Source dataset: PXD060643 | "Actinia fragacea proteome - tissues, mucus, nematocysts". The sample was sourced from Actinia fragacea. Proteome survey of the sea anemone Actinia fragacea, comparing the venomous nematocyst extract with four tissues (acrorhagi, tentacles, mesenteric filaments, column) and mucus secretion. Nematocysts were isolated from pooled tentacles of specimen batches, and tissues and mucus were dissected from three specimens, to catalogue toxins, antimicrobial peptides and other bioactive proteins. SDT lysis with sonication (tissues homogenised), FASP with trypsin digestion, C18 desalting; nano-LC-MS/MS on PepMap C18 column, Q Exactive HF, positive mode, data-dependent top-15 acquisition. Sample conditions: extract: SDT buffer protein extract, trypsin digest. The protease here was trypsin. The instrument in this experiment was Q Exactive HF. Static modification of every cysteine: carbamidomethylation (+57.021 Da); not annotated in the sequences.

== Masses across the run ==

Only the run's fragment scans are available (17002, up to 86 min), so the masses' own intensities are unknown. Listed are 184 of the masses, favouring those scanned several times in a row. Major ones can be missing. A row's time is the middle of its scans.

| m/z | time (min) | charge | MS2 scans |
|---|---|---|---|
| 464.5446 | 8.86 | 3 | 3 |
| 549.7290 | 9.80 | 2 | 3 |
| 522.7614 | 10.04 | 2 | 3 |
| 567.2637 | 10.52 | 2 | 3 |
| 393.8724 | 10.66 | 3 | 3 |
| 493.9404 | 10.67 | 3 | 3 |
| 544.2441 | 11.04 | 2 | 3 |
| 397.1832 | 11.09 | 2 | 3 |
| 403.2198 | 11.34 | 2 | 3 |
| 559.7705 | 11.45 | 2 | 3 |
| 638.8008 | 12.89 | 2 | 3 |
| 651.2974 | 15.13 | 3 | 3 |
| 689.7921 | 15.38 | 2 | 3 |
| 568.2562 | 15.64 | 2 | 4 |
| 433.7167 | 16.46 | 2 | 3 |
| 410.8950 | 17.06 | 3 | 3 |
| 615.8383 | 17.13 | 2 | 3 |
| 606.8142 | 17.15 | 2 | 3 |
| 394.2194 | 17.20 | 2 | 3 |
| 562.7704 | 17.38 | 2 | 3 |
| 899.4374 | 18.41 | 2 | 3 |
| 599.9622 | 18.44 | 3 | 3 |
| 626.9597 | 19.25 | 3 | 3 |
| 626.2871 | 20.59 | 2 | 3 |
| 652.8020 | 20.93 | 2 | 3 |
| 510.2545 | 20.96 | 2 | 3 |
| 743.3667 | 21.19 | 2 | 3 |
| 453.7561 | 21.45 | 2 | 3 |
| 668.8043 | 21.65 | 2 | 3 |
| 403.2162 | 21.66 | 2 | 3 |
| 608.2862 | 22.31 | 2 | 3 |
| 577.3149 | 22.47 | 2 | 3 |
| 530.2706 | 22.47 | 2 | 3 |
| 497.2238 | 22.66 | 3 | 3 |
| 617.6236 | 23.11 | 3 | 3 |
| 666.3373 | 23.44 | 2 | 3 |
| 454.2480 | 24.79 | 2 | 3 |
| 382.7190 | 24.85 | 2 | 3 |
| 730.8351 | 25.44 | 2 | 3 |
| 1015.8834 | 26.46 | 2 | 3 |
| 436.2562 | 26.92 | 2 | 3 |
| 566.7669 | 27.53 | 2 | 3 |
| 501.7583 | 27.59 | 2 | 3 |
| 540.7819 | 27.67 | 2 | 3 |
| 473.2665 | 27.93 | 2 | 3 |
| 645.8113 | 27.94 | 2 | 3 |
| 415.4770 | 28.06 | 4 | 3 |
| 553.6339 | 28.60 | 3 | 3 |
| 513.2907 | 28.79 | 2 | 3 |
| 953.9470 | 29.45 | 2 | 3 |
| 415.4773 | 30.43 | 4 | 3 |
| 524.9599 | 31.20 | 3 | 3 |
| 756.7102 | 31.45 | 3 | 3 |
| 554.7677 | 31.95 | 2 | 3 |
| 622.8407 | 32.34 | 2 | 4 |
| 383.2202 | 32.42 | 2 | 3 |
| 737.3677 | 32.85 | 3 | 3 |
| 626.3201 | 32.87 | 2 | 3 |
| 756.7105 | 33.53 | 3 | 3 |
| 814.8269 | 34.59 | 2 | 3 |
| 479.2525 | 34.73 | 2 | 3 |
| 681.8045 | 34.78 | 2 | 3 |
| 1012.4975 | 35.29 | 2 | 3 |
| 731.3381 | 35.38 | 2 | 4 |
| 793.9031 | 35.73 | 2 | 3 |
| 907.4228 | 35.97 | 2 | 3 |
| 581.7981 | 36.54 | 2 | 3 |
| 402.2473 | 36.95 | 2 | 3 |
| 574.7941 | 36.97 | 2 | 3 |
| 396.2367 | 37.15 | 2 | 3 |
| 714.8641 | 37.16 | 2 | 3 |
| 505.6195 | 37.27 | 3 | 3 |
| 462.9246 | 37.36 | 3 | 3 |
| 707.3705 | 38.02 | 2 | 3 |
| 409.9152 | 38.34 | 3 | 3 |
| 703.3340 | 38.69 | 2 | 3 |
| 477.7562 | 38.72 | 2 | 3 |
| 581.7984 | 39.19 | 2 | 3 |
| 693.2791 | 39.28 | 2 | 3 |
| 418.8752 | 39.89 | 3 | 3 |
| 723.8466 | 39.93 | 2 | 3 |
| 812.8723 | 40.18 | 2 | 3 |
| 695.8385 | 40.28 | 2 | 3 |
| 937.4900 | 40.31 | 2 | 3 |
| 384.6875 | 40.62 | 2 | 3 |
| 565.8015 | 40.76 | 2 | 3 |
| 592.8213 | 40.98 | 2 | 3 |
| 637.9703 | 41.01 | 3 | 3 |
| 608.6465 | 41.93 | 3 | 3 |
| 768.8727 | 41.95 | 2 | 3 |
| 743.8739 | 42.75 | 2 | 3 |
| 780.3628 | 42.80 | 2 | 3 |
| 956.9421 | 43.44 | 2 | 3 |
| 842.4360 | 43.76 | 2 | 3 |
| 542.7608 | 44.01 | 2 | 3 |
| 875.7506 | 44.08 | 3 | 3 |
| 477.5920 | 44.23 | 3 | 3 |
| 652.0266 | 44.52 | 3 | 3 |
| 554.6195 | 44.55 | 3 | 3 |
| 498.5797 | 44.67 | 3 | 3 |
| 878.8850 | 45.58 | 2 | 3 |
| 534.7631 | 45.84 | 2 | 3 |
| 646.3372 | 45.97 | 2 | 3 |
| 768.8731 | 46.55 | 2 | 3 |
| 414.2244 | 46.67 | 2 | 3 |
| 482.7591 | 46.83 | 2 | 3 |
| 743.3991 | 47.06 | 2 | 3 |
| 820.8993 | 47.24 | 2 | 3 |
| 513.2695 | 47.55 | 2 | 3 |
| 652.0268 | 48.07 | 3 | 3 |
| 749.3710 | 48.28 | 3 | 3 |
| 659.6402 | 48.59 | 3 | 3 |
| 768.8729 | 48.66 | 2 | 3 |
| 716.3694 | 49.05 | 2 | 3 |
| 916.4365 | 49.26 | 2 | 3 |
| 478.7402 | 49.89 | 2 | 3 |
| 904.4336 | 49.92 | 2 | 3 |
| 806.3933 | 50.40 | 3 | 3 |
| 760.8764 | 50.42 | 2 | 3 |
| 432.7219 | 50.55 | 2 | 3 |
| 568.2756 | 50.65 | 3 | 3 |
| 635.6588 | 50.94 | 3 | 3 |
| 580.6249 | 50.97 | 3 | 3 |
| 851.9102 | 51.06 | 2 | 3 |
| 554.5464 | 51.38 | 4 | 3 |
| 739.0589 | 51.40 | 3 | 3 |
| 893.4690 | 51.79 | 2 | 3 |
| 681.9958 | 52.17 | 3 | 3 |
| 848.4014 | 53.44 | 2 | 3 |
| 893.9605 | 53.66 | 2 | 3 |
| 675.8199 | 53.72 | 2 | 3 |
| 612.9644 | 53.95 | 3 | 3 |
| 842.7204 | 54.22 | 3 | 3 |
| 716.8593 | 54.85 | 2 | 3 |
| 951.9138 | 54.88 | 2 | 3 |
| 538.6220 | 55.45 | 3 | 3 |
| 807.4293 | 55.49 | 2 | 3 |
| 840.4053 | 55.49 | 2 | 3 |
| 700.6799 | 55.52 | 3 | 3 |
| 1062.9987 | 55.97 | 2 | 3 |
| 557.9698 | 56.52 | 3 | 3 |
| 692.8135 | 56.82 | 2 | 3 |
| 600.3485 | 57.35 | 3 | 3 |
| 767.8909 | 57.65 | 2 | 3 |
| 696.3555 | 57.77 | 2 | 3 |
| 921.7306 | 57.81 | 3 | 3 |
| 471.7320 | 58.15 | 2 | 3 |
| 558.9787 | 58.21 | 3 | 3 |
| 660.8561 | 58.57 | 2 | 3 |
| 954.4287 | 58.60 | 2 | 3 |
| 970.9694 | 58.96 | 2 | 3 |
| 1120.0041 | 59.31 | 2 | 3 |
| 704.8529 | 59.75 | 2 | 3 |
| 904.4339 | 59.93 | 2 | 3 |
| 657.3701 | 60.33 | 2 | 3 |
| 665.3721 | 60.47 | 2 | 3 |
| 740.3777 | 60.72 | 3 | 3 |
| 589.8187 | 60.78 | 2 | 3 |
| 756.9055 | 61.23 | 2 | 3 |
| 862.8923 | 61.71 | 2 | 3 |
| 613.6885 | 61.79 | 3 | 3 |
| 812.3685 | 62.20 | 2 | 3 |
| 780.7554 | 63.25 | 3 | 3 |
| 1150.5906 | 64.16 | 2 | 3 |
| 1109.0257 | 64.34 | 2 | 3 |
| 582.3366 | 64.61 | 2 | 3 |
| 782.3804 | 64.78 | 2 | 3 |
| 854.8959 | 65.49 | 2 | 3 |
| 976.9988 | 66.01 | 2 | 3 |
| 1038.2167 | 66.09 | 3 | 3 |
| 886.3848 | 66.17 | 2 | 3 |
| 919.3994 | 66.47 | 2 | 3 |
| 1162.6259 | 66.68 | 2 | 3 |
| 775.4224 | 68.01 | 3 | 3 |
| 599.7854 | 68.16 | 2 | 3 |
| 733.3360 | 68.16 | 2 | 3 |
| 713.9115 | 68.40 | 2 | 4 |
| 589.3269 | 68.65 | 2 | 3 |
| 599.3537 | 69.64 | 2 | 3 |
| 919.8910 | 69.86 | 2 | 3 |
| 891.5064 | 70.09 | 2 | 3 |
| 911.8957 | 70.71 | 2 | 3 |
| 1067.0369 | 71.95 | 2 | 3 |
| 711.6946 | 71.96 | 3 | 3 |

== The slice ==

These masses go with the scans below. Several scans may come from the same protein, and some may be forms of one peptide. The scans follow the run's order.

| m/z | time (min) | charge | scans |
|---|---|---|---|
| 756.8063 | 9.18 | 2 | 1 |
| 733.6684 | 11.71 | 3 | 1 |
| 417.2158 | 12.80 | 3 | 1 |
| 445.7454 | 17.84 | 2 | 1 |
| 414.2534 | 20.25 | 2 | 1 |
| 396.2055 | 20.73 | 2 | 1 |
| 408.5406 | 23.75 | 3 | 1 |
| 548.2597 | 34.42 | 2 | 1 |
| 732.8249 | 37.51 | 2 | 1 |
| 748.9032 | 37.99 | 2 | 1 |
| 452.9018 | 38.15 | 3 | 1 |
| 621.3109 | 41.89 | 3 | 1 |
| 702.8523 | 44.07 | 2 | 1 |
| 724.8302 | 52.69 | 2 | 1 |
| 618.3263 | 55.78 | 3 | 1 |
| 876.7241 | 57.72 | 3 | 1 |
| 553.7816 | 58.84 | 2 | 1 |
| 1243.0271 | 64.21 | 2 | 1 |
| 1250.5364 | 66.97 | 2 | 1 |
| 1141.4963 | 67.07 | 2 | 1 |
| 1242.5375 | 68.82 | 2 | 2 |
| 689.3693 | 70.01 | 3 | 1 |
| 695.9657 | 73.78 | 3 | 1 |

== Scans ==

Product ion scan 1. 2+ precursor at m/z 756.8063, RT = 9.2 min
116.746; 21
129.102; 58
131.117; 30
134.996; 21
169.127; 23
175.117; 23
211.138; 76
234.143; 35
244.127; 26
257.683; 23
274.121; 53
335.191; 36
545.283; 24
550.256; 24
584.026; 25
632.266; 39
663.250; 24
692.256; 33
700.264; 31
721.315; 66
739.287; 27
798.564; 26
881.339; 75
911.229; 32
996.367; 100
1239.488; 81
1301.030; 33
Labelled peaks: 234.143 y2 +SK | 335.191 y3 +T | 721.315 y6 +PCE | 881.339 y7 +C | 996.367 y8 +D | 1239.488 y10 +DK | 700.264 y11^2 +C | 274.121 b2 +LC | 632.266 b5 +DKD | 129.102 y1-18 | 244.127 DK internal
Possible peptides:
1. LCDKDCPCETSK: 0.90

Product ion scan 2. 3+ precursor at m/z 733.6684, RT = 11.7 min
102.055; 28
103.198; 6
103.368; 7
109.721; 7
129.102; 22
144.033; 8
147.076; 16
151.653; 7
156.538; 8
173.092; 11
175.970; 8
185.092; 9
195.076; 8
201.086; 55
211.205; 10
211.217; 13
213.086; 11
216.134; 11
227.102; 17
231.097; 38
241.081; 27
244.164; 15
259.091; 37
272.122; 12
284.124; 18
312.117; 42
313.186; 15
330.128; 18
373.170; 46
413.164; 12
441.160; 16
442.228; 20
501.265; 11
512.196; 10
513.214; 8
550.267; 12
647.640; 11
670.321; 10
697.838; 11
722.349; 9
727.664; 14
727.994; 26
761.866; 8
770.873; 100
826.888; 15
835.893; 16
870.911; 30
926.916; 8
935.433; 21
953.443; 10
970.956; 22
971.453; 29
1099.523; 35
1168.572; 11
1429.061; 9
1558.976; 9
Labelled peaks: 147.076 y1 +Q | 373.170 y3 +PE | 501.265 y4 +K | 1099.523 y9 | 550.267 y9^2 | 722.349 y12^2 +SKE | 770.873 y13^2 +P | 870.911 y15^2 +AE | 935.433 y16^2 +E | 970.956 y17^2 +A | 647.640 y17^3 | 259.091 b2 +EE | 330.128 b3 +A | 670.321 y11-17^2 | 761.866 y13-18^2 | 826.888 y14-17^2 | 926.916 y16-17^2 | 241.081 b2-18 | 312.117 b3-18 | 441.160 b4-18 | 512.196 b5-18 | 953.443 b17-18^2 | 102.055 a1 | 231.097 a2 | 727.664 parent-18^3 | 727.994 parent-17^3 | 173.092 EA-28 internal | 185.092 PS internal | 201.086 EA internal | 216.134 SK internal | 227.102 EP internal | 272.122 AEA internal | 313.186 PSK internal | 442.228 EPSK internal | 971.453 y17^2 M+1
Possible peptides:
1. EEAEAEPSKEPEKEDKPEQ: 0.99

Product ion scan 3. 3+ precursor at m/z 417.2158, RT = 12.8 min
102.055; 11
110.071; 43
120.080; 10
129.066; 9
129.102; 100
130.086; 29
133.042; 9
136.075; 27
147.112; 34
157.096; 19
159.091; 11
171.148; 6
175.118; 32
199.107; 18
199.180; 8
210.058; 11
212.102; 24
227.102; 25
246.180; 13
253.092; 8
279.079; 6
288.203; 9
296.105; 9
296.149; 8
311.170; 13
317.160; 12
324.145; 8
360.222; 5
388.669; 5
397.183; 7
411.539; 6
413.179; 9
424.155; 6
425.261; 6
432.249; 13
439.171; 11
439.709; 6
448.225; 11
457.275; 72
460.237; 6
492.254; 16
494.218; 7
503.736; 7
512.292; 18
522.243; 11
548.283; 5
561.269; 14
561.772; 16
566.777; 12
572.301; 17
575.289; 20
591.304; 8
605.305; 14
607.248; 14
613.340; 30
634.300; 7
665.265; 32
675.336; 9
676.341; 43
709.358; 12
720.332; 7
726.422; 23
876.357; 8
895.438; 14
Labelled peaks: 147.112 y1 +K | 246.180 y2 +V | 360.222 y3 +N | 457.275 y4 +P | 572.301 y5 +D | 709.358 y6 +H | 895.438 y7 +W | 448.225 y7^2 | 561.269 y9^2 +PE | 397.183 b6^2 | 129.102 y1-18 | 130.086 y1-17 | 439.709 y7-17^2 | 503.736 y8-18^2 | 388.669 b6-17^2 | 494.218 b8-17^2 | 411.539 parent-17^3 | 311.170 PNV internal | 413.179 PEW internal | 439.171 WHD internal | 665.265 PEWHD internal | 102.055 immonium E | 110.071 immonium H | 159.091 immonium W | 561.772 y9^2 M+1
Possible peptides:
1. KPEWHDPNVK: 0.99

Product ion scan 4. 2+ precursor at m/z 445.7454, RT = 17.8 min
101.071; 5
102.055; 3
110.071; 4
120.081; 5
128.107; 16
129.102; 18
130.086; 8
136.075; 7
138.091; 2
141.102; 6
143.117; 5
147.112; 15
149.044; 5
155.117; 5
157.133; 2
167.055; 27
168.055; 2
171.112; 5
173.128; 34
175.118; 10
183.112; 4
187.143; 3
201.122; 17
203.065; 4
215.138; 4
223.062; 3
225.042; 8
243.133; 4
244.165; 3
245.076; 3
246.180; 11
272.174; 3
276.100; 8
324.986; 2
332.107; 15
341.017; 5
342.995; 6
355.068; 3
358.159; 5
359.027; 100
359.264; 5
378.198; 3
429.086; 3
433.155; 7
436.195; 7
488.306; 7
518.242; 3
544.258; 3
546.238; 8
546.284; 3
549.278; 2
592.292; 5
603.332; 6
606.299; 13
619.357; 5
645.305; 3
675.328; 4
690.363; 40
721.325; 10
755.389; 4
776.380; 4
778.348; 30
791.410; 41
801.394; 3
Labelled peaks: 147.112 y1 +K | 246.180 y2 +V | 359.264 y3 +L | 488.306 y4 +E | 603.332 y5 +D | 690.363 y6 +S | 791.410 y7 +T | 201.122 b2 +VT | 645.305 b6 | 129.102 y1-18 | 130.086 y1-17 | 183.112 b2-18 | 173.128 a2 | 332.107 SDE internal | 358.159 DEL internal | 433.155 TSDE internal | 102.055 immonium E
Possible peptides:
1. VTSDELVK: 0.99

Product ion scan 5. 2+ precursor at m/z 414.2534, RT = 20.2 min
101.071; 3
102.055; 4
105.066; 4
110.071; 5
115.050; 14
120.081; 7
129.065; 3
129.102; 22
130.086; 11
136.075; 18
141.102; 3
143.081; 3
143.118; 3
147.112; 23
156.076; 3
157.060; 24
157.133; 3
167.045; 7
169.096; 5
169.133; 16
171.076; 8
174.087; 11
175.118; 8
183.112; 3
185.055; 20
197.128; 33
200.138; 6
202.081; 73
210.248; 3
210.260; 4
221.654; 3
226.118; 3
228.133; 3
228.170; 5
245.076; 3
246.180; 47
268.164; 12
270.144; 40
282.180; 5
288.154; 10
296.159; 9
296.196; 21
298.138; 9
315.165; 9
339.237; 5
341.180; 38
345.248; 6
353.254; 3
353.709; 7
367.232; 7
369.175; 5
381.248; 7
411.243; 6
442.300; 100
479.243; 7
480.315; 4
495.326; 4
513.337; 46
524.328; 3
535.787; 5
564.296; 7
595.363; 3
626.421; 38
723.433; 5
Labelled peaks: 147.112 y1 +K | 246.180 y2 +V | 345.248 y3 +V | 442.300 y4 +P | 221.654 y4^2 | 513.337 y5 +A | 626.421 y6 +L | 202.081 b2 +SN | 315.165 b3 +L | 129.102 y1-18 | 130.086 y1-17 | 228.170 y2-18 | 723.433 y7-17 | 185.055 b2-17 | 298.138 b3-17 | 369.175 b4-17 | 174.087 a2 | 141.102 AP-28 internal | 169.096 AP internal | 169.133 PV-28 internal | 197.128 PV internal | 200.138 NL-28 internal | 228.133 NL internal | 268.164 APV internal | 282.180 LAP internal | 296.196 PVV internal | 367.232 APVV internal | 381.248 LAPV internal
Possible peptides:
1. SNLAPVVK: 0.99

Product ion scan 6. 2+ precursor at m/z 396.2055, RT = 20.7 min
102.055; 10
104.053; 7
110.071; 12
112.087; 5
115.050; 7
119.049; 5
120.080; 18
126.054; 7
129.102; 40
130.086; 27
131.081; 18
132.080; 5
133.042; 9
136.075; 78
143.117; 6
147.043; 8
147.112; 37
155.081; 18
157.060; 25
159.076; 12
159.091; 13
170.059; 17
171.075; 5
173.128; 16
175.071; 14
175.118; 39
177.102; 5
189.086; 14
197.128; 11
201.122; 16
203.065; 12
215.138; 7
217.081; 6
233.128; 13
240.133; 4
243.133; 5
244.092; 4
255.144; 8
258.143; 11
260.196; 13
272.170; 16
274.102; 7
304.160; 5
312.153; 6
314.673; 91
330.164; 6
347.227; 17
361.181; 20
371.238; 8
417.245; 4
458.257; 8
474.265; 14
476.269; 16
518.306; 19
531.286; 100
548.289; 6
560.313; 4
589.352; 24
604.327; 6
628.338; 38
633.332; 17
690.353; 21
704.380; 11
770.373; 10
Labelled peaks: 175.118 y1 +R | 272.170 y2 +P | 371.238 y3 +V | 518.306 y4 +F | 633.332 y5 +D | 690.353 y6 +G | 159.076 b2 +TG | 274.102 b3 +D | 255.144 y2-17 | 131.081 a2 | 112.087 immonium R-17 | 120.080 immonium F
Possible peptides:
1. TGDFVPR: 0.95
Probable second peptide in the scan: SDLESLK (2+, m/z 396.21): 147.112 y1 | 203.065 b2 | 260.196 y2 | 347.227 y3 | 476.269 y4 | 589.352 y5 | 704.380 y6

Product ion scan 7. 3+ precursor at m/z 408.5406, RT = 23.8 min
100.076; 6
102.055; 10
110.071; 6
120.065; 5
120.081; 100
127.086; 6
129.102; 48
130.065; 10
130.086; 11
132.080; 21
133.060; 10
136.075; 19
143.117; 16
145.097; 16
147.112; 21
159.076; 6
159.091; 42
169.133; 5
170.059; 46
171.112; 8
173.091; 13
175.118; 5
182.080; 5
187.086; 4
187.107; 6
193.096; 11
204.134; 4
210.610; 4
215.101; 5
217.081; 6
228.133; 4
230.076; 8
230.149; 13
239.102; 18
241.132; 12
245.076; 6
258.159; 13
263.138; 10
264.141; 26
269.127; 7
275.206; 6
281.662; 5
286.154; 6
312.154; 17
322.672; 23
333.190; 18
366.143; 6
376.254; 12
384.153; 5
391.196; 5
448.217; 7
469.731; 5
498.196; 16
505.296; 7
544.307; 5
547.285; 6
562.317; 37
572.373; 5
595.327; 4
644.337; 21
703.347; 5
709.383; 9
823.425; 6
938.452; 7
Labelled peaks: 147.112 y1 +K | 275.206 y2 +K | 376.254 y3 +T | 505.296 y4 +E | 562.317 y5 +G | 281.662 y5^2 | 709.383 y6 +F | 823.425 y7 +N | 938.452 y8 +D | 469.731 y8^2 | 286.154 b2 +WV | 129.102 y1-18 | 130.086 y1-17 | 544.307 y5-18 | 498.196 b4-17 | 258.159 a2 | 102.055 immonium E | 120.081 immonium F | 159.091 immonium W
Possible peptides:
1. WVDNFGETKK: 0.99

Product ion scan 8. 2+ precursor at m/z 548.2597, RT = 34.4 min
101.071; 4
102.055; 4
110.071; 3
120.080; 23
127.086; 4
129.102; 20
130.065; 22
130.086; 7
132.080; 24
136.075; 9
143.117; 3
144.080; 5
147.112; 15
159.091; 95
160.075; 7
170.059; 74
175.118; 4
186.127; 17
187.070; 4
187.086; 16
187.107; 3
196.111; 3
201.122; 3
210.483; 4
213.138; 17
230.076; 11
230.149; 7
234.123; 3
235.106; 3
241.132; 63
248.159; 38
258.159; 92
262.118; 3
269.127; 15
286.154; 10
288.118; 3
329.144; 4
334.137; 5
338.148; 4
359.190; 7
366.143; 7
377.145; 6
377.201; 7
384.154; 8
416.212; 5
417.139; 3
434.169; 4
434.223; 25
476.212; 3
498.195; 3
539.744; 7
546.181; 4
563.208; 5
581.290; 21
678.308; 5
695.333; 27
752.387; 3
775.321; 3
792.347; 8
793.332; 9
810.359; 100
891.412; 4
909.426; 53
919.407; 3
Compared with scan 7, this peptide measures about 128.10 Da lighter. Recurring here: scan 7's b2 and y1. Shifted by that mass: scan 7's y3 to 248.159 (y2 here), y4 to 377.201 (y3 here), y5 to 434.223 (y4 here), y6 to 581.290 (y5 here), y7 to 695.333 (y6 here).
Labelled peaks: 147.112 y1 +K | 248.159 y2 +T | 377.201 y3 +E | 434.223 y4 +G | 581.290 y5 +F | 695.333 y6 +N | 810.359 y7 +D | 909.426 y8 +V | 286.154 b2 +WV | 129.102 y1-18 | 130.086 y1-17 | 230.149 y2-18 | 359.190 y3-18 | 416.212 y4-18 | 678.308 y6-17 | 792.347 y7-18 | 793.332 y7-17 | 891.412 y8-18 | 498.195 b4-17 | 258.159 a2 | 539.744 parent-17^2 | 187.070 GE internal | 230.076 DN internal | 234.123 NF-28 internal | 262.118 NF internal | 288.118 GET internal | 329.144 VDN internal | 334.137 FGE internal | 377.145 DNF internal | 434.169 DNFG internal | 476.212 VDNF internal | 102.055 immonium E | 120.080 immonium F | 159.091 immonium W
Possible peptides:
1. WVDNFGETK: 0.99

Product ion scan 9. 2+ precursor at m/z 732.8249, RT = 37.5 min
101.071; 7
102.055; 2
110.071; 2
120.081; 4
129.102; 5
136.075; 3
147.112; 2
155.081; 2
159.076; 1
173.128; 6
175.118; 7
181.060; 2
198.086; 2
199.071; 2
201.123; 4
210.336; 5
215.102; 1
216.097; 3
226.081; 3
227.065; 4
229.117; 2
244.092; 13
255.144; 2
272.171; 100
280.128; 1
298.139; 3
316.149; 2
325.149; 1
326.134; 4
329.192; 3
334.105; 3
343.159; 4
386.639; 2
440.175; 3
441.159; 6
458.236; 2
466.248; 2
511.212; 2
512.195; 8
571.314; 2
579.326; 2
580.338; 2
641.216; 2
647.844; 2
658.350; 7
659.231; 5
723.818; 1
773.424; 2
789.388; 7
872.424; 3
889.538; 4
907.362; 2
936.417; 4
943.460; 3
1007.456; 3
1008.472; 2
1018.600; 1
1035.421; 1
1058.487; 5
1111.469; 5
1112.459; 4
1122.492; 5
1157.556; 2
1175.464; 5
Labelled peaks: 175.118 y1 +R | 272.171 y2 +P | 458.236 y4 +AD | 571.314 y5 +L | 658.350 y6 +S | 789.388 y7 +M | 936.417 y8 +M(+15.99) | 1007.456 y9 +A | 1122.492 y10 +D | 244.092 b2 +QD | 343.159 b3 +V | 255.144 y2-17 | 872.424 y8-64 | 943.460 y9-64 | 1058.487 y10-64 | 1157.556 y11-64 | 226.081 b2-18 | 227.065 b2-17 | 325.149 b3-18 | 326.134 b3-17 | 440.175 b4-18 | 441.159 b4-17 | 511.212 b5-18 | 512.195 b5-17 | 659.231 b6-17 | 1175.464 b11-18 | 101.071 a1 | 216.097 a2 | 723.818 parent-18^2 | 173.128 SL-28 internal | 201.123 SL internal | 215.102 DV internal | 334.105 DAM(+15.99) internal
Possible peptides:
1. QDVDAM(+15.99)MSLADPR: 0.99

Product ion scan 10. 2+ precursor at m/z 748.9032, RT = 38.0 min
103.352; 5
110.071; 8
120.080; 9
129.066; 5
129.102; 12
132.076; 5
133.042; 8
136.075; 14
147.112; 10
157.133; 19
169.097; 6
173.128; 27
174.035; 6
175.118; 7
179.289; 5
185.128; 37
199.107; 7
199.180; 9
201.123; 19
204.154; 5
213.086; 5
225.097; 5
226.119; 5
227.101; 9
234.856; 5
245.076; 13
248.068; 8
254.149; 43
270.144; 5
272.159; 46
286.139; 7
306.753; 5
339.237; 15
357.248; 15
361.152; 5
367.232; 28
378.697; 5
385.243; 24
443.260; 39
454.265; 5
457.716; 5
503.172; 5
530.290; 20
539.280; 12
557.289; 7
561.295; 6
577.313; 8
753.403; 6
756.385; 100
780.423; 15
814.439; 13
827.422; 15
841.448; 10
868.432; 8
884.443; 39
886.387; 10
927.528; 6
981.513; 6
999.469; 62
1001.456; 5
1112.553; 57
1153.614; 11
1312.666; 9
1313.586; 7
Labelled peaks: 147.112 y1 +K | 443.260 y4 +PQA | 530.290 y5 +S | 756.385 y7 +PE | 378.697 y7^2 | 827.422 y8 +A | 884.443 y9 +G | 999.469 y10 +D | 1112.553 y11 +I | 1312.666 y13 +SI | 185.128 b2 +LA | 272.159 b3 +S | 385.243 b4 +I | 129.102 y1-18 | 201.123 y2-17 | 254.149 b3-18 | 367.232 b4-18 | 157.133 a2 | 357.248 a4 | 129.066 GA internal | 169.097 AP internal | 199.107 PE-28 internal | 226.119 PQ internal | 227.101 PE internal | 286.139 IDG internal
Possible peptides:
1. LASIIDGAPESPQAK: 0.99

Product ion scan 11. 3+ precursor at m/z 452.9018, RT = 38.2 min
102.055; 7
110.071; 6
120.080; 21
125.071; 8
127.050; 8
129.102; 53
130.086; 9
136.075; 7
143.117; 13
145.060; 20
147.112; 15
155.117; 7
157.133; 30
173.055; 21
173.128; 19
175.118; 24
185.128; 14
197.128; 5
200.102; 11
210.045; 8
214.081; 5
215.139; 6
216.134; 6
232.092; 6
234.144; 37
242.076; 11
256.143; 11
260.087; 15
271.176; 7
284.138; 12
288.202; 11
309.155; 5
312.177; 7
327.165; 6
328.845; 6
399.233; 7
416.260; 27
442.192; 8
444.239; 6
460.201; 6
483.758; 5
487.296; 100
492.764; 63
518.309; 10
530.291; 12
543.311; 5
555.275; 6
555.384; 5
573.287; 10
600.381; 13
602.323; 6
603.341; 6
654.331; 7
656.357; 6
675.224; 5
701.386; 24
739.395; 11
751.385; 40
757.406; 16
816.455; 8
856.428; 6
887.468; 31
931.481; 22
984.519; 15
Labelled peaks: 147.112 y1 +K | 234.144 y2 +S | 602.323 y5 +RPD | 701.386 y6 +V | 887.468 y7 +W | 444.239 y7^2 | 984.519 y8 +P | 492.764 y8^2 | 173.055 b2 +DG | 260.087 b3 +S | 129.102 y1-18 | 130.086 y1-17 | 216.134 y2-18 | 483.758 y8-18^2 | 242.076 b3-18 | 145.060 a2 | 232.092 a3 | 751.385 PWVRPD internal
Possible peptides:
1. DGSLPWVRPDSK: 0.99

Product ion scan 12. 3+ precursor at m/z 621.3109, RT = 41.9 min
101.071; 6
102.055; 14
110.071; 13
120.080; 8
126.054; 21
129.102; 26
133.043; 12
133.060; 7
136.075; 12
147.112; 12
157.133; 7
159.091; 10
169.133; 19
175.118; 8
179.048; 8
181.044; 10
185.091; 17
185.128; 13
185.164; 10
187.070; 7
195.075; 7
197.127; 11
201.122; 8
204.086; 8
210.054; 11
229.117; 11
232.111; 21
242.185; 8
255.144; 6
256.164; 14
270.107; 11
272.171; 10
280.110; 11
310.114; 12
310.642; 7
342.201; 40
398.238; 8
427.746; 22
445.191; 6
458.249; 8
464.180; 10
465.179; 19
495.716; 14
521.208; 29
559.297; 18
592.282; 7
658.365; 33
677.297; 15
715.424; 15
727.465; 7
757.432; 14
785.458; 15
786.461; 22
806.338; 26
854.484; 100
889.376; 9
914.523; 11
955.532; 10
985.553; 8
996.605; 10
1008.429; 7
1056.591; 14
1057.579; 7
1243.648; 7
Labelled peaks: 175.118 y1 +R | 272.171 y2 +P | 458.249 y3 +W | 559.297 y4 +T | 658.365 y5 +V | 757.432 y6 +V | 854.484 y7 +P | 427.746 y7^2 | 955.532 y8 +T | 310.114 b3 +HGD | 204.086 b4^2 +P | 521.208 b5 +N | 310.642 b6^2 +V | 677.297 b7 +G | 806.338 b8 +E | 1008.429 b10 +TT | 255.144 y2-17 | 889.376 b9-18 | 445.191 b9-18^2 | 495.716 b10-18^2 | 169.133 PV-28 internal | 187.070 GE internal | 197.127 PV internal | 201.122 VT internal | 270.107 GDP internal | 102.055 immonium E | 110.071 immonium H | 159.091 immonium W
Possible peptides:
1. HGDPNVGETTPVVTWPR: 0.99

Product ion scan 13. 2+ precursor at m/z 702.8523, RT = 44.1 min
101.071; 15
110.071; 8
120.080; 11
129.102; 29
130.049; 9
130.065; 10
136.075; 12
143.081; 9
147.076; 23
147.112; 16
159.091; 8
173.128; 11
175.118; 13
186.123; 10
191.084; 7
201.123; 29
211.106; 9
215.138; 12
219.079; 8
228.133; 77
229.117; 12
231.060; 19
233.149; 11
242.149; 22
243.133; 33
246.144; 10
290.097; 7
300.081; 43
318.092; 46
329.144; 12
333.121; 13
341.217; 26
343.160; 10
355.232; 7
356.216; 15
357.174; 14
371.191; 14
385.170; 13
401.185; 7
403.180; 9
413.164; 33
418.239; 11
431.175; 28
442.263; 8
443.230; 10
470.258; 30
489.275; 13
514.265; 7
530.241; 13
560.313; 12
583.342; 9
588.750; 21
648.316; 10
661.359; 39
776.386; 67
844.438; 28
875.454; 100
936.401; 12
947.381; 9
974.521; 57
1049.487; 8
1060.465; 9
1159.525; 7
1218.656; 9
Labelled peaks: 175.118 y1 +R | 418.239 y4 +GSV | 489.275 y5 +A | 560.313 y6 +A | 661.359 y7 +T | 776.386 y8 +D | 875.454 y9 +V | 974.521 y10 +V | 231.060 b2 +DD | 318.092 b3 +S | 431.175 b4 +L | 530.241 b5 +V | 300.081 b3-18 | 413.164 b4-18 | 290.097 a3 | 403.180 a4 | 143.081 AA internal | 173.128 SL-28 internal | 201.123 SL internal
Possible peptides:
1. DDSLVVDTAAGSVR: 0.99

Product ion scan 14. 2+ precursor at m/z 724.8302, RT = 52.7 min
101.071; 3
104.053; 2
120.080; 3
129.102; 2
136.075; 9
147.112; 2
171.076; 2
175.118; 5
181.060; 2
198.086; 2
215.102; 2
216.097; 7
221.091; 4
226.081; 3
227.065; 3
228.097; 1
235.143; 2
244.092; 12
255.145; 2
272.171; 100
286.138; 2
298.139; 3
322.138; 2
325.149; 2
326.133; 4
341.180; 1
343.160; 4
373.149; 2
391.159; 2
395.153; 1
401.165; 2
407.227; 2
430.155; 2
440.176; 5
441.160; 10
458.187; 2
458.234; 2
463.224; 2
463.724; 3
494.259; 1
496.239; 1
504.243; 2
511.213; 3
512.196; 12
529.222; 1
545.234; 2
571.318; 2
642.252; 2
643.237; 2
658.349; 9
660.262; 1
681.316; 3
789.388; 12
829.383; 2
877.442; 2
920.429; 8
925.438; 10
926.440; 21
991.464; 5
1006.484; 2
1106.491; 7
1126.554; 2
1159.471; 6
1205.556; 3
Against scan 9, the neutral mass is about 15.99 Da lighter. The peaks in common include that scan's b2, b3, y1, y2, y4, y5, y6 and y7. Moved by the same mass: that scan's y8 to 920.429, y9 to 991.464, y10 to 1106.491.
Labelled peaks: 175.118 y1 +R | 272.171 y2 +P | 458.234 y4 +AD | 571.318 y5 +L | 658.349 y6 +S | 789.388 y7 +M | 920.429 y8 +M | 991.464 y9 +A | 496.239 y9^2 | 1106.491 y10 +D | 1205.556 y11 +V | 244.092 b2 +QD | 343.160 b3 +V | 458.187 b4 +D | 529.222 b5 +A | 660.262 b6 +M | 255.145 y2-17 | 545.234 y10-17^2 | 226.081 b2-18 | 227.065 b2-17 | 325.149 b3-18 | 326.133 b3-17 | 440.176 b4-18 | 441.160 b4-17 | 511.213 b5-18 | 512.196 b5-17 | 642.252 b6-18 | 643.237 b6-17 | 1159.471 b11-18 | 101.071 a1 | 216.097 a2 | 215.102 DV internal | 286.138 VDA internal | 401.165 DVDA internal | 104.053 immonium M
Possible peptides:
1. QDVDAMMSLADPR: 0.99

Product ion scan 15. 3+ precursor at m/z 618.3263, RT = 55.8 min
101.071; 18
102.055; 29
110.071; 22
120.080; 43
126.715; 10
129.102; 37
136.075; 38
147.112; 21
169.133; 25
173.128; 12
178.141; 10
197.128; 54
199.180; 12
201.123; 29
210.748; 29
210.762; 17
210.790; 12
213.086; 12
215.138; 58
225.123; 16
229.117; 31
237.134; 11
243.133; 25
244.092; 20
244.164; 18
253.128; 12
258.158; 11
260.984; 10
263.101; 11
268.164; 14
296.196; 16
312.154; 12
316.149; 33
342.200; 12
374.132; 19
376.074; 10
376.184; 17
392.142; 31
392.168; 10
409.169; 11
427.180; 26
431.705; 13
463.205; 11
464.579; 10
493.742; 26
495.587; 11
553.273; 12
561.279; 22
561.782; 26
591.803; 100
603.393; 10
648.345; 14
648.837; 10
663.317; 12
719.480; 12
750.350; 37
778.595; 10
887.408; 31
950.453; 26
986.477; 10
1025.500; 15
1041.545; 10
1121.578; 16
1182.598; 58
Labelled peaks: 392.168 y3 +GCR | 463.205 y4 +A | 663.317 y6 +SI | 750.350 y7 +S | 887.408 y8 +H | 986.477 y9 +V | 493.742 y9^2 | 1182.598 y11 +PV | 591.803 y11^2 | 648.345 y12^2 +I | 243.133 b2 +EL | 225.123 b2-18 | 312.154 b3-18 | 427.180 b4-18 | 102.055 a1 | 215.138 a2 | 296.196 PVV internal | 316.149 LSD internal | 342.200 DII internal | 110.071 immonium H
Possible peptides:
1. ELSDIIPVVHSSIAGCR: 0.99

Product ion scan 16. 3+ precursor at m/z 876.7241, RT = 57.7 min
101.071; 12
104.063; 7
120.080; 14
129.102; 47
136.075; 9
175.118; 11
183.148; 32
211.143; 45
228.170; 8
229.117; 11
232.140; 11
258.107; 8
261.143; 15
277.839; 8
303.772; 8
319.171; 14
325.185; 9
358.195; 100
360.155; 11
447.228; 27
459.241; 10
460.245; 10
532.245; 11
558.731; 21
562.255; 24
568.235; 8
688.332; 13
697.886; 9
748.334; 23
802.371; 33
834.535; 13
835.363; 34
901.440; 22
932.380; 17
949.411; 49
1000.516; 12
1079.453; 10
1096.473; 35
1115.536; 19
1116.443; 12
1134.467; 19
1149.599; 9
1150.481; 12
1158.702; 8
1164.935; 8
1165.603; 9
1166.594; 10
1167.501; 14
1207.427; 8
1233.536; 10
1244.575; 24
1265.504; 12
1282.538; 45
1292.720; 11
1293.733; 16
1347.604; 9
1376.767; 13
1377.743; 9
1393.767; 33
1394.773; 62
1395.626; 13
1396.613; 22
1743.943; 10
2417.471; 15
Labelled peaks: 175.118 y1 +R | 232.140 y2 +G | 319.171 y3 +S | 447.228 y4 +Q | 562.255 y5 +D | 748.334 y6 +W | 835.363 y7 +S | 949.411 y8 +N | 1096.473 y9 +F | 1167.501 y10 +A | 1282.538 y11 +D | 1395.626 y12 +L | 1134.467 b10 | 1233.536 b11 +V | 932.380 y8-17 | 1079.453 y9-17 | 1150.481 y10-17 | 1265.504 y11-17 | 229.117 b4-18^2 | 558.731 b10-18^2 | 101.071 immonium Q | 120.080 immonium F
Possible peptides:
1. KM(+15.99)AQEQEEGSVLDAFNSWDQSGR: 0.99

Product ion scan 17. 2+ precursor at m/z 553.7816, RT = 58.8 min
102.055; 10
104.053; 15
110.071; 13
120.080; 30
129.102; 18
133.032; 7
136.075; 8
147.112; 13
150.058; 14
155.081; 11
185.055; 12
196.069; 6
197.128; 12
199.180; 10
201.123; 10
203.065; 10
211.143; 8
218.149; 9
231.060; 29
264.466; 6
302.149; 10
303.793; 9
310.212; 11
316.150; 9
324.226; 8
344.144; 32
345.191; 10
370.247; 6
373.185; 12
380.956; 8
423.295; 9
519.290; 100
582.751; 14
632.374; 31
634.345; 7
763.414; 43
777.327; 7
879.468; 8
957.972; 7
Labelled peaks: 147.112 y1 +K | 218.149 y2 +A | 519.290 y5 +PGF | 632.374 y6 +L | 763.414 y7 +M | 231.060 b2 +DD | 344.144 b3 +I | 129.102 y1-18 | 201.123 y2-17 | 203.065 a2 | 316.150 a3 | 155.081 PG internal | 211.143 LP internal | 302.149 PGF internal | 373.185 PGFA internal | 104.053 immonium M | 120.080 immonium F
Possible peptides:
1. DDIMLPGFAK: 0.99

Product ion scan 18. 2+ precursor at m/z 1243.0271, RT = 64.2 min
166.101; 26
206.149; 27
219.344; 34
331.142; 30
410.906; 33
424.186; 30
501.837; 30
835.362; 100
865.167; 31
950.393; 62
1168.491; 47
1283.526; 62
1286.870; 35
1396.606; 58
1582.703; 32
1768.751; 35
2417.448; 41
Labelled peaks: 835.362 y7 | 950.393 y8 +N(+0.98) | 1168.491 y10 +AF | 1283.526 y11 +D | 1396.606 y12 +L | 1582.703 y14 +SV | 1768.751 y16 +EG | 331.142 b3 +MAQ
Possible peptides:
1. MAQEQEEGSVLDAFN(+0.98)SWDQSGR: 0.90

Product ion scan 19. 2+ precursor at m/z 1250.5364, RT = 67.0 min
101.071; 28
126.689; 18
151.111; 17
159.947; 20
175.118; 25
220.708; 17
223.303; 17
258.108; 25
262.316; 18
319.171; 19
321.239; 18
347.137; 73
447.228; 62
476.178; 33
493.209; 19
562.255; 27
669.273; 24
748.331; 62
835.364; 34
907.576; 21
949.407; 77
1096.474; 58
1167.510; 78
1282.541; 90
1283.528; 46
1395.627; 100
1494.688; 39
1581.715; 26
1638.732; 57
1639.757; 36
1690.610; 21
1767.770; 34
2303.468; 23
Relative to scan 16, this peptide measures about 128.09 Da lighter. Recurring here: that scan's y5, y6, y7, y8, y9, y10, y11 and y12.
Labelled peaks: 175.118 y1 +R | 319.171 y3 +SG | 447.228 y4 +Q | 562.255 y5 +D | 748.331 y6 +W | 835.364 y7 +S | 949.407 y8 +N | 1096.474 y9 +F | 1167.510 y10 +A | 1282.541 y11 +D | 1395.627 y12 +L | 1494.688 y13 +V | 1581.715 y14 +S | 1638.732 y15 +G | 1767.770 y16 +E | 347.137 b3 +M(+15.99)AQ | 476.178 b4 +E | 258.108 QE internal | 101.071 immonium Q
Possible peptides:
1. M(+15.99)AQEQEEGSVLDAFNSWDQSGR: 0.99

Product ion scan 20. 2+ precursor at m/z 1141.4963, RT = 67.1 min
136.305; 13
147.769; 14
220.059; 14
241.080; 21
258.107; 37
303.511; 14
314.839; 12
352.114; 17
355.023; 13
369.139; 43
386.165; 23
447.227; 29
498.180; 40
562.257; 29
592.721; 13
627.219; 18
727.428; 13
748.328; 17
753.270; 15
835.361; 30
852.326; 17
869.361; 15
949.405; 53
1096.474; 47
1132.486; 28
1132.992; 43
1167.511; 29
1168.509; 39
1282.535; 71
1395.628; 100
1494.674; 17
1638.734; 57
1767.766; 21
Relative to scan 19, this peptide measures about 218.08 Da lighter. Shared peaks include that scan's y8, y9, y10, y11, y12, y13, y15 and y16.
Labelled peaks: 447.227 y4 | 562.257 y5 +D | 748.328 y6 +W | 835.361 y7 +S | 949.405 y8 +N | 1096.474 y9 +F | 1167.511 y10 +A | 1282.535 y11 +D | 1395.628 y12 +L | 1494.674 y13 +V | 1638.734 y15 +GS | 1767.766 y16 +E | 258.107 b2 +QE | 386.165 b3 +Q | 241.080 b2-17 | 369.139 b3-17 | 498.180 b4-17 | 627.219 b5-17 | 869.361 b8-18 | 1168.509 b11-18 | 1132.486 parent-18^2 | 1132.992 parent-17^2
Possible peptides:
1. QEQEEGSVLDAFNSWDQSGR: 0.99

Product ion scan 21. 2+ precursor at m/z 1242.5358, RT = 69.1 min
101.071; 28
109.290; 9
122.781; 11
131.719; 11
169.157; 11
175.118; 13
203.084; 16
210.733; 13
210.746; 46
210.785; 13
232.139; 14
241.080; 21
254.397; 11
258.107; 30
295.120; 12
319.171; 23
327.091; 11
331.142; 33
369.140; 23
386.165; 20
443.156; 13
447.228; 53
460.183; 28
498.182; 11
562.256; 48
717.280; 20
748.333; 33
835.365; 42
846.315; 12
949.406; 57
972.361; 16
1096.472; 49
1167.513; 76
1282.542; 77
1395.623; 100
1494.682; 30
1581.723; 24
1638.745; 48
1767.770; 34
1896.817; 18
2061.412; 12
Compared with scan 18, the neutral mass is about 0.98 Da lighter. The peaks in common include that scan's b3 and y7. Moved by the same mass: scan 18's y8 to 949.406, y10 to 1167.513, y11 to 1282.542, y12 to 1395.623, y14 to 1581.723.
Labelled peaks: 175.118 y1 +R | 232.139 y2 +G | 319.171 y3 +S | 447.228 y4 +Q | 562.256 y5 +D | 748.333 y6 +W | 835.365 y7 +S | 949.406 y8 +N | 1096.472 y9 +F | 1167.513 y10 +A | 1282.542 y11 +D | 1395.623 y12 +L | 1494.682 y13 +V | 1581.723 y14 +S | 1638.745 y15 +G | 1767.770 y16 +E | 1896.817 y17 +E | 203.084 b2 +MA | 331.142 b3 +Q | 460.183 b4 +E | 717.280 b6 +QE | 443.156 b4-17 | 972.361 b9-18 | 258.107 QE internal | 386.165 QEQ internal | 101.071 immonium Q
Possible peptides:
1. MAQEQEEGSVLDAFNSWDQSGR: 0.99

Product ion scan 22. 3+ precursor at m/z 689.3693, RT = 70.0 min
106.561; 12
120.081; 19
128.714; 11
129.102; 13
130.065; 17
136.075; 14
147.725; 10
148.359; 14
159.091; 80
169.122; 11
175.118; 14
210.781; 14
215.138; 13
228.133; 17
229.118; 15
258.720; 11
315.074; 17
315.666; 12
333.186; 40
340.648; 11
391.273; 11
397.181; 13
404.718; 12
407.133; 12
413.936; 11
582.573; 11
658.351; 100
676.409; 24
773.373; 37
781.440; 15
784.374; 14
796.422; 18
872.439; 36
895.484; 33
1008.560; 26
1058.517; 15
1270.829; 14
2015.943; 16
Labelled peaks: 175.118 y1 +R | 333.186 y3 +GT | 658.351 y6 +PLD | 773.373 y7 +D | 872.439 y8 +V | 1058.517 y9 +W | 228.133 b2 +NI | 796.422 b7 | 895.484 b8 +V | 1008.560 b9 +I | 229.118 LD internal | 159.091 immonium W
Possible peptides:
1. NIKPEDVVIWVDPLDGTR: 0.99

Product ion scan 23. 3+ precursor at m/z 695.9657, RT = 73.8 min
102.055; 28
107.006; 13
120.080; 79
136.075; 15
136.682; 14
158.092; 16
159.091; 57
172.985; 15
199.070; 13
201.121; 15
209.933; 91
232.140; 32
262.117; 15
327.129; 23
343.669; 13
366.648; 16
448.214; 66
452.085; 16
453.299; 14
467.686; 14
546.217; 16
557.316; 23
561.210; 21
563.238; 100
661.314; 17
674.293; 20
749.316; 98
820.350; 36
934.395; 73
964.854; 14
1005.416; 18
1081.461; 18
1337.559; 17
Labelled peaks: 232.140 y2 +GR | 448.214 y4 +SE | 563.238 y5 +D | 749.316 y6 +W | 820.350 y7 +A | 934.395 y8 +N | 1081.461 y9 +F | 561.210 b6 | 674.293 b7 +I | 1005.416 b10 +MEA | 1337.559 b13 +FNA | 158.092 y1-17 | 546.217 y5-17 | 366.648 y6-17^2 | 327.129 b4-18 | 262.117 FN internal | 102.055 immonium E | 120.080 immonium F | 159.091 immonium W
Possible peptides:
1. AGSESEIMEAFNAWDSEGR: 0.99

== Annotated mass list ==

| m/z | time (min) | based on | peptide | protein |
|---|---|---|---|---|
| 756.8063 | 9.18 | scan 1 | LCDKDCPCETSK | Sarcoplasmic reticulum histidine-rich calcium-binding protein-like (A0A6P8H0V3) |
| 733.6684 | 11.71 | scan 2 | EEAEAEPSKEPEKEDKPEQ | Failed axon connections homolog (A0A6P8HM51) |
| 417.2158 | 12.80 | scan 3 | KPEWHDPNVK | S-adenosylmethionine synthase (A0A6P8IT12) |
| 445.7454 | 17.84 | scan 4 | VTSDELVK | Carboxylic ester hydrolase (A0A6P8I6I9) |
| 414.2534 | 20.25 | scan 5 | SNLAPVVK | Failed axon connections homolog (A0A6P8HM51) |
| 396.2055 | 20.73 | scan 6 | TGDFVPR | La-related protein 1B-like (A0A6P8HJB4) |
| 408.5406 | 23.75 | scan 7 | WVDNFGETKK | Failed axon connections homolog (A0A6P8HM51) |
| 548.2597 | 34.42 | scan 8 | WVDNFGETK | Failed axon connections homolog (A0A6P8HM51) |
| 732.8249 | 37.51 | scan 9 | QDVDAM(+15.99)MSLADPR | Calmodulin-like protein 12 (A0A6P8IVY0) |
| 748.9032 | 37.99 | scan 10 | LASIIDGAPESPQAK | Failed axon connections homolog (A0A6P8HM51) |
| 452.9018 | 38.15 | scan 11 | DGSLPWVRPDSK | S-adenosylmethionine synthase (A0A6P8IT12) |
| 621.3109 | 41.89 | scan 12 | HGDPNVGETTPVVTWPR | Carboxylic ester hydrolase (A0A6P8I6I9) |
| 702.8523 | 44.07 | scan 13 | DDSLVVDTAAGSVR | Carboxylic ester hydrolase (A0A6P8I6I9) |
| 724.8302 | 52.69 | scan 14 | QDVDAMMSLADPR | Calmodulin-like protein 12 (A0A6P8IVY0) |
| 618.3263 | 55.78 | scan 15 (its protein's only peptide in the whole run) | ELSDIIPVVHSSIAGCR | Eukaryotic translation initiation factor 6 (A0A6P8HKQ6) (rests on one peptide) |
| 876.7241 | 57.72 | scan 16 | KM(+15.99)AQEQEEGSVLDAFNSWDQSGR | Calmodulin-like protein 12 (A0A6P8IVY0) |
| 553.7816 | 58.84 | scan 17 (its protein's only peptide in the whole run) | DDIMLPGFAK | Ferritin (A0A6P8HU65) (rests on one peptide) |
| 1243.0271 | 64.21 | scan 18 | MAQEQEEGSVLDAFN(+0.98)SWDQSGR | Calmodulin-like protein 12 (A0A6P8IVY0) |
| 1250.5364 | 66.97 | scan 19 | M(+15.99)AQEQEEGSVLDAFNSWDQSGR | Calmodulin-like protein 12 (A0A6P8IVY0) |
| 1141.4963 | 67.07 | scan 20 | QEQEEGSVLDAFNSWDQSGR | Calmodulin-like protein 12 (A0A6P8IVY0) |
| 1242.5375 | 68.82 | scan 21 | MAQEQEEGSVLDAFNSWDQSGR | Calmodulin-like protein 12 (A0A6P8IVY0) |
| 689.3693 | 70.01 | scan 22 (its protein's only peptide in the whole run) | NIKPEDVVIWVDPLDGTR | 3'(2'),5'-bisphosphate nucleotidase 1 (A0A6P8HZ38) (rests on one peptide) |
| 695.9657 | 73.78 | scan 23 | AGSESEIMEAFNAWDSEGR | Calmodulin-like protein 12 (A0A6P8IVY0) |

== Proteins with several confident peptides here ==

- Scans 2, 5, 7, 8 and 10: 5 peptides of Failed axon connections homolog (LOC116292858, A0A6P8HM51, Actinia tenebrosa). These scans cover residues 173-182, 185-192, 257-271 and 384-402 of its 402 residues.
- Scans 3 and 11: 2 peptides of S-adenosylmethionine synthase (LOC116303935, A0A6P8IT12, Actinia tenebrosa). These scans cover residues 183-194 and 410-419 of its 426 residues.
- Scans 4, 12 and 13: 3 peptides of Carboxylic ester hydrolase (LOC116299093, A0A6P8I6I9, Actinia tenebrosa). These scans cover residues 23-36, 258-265 and 506-522 of its 582 residues.
- Scans 9, 14, 16, 18, 19, 20, 21 and 23: 5 peptides of Calmodulin-like protein 12 (LOC116305655, A0A6P8IVY0, Actinia tenebrosa). These scans cover residues 78-100, 260-278 and 300-312 of its 327 residues.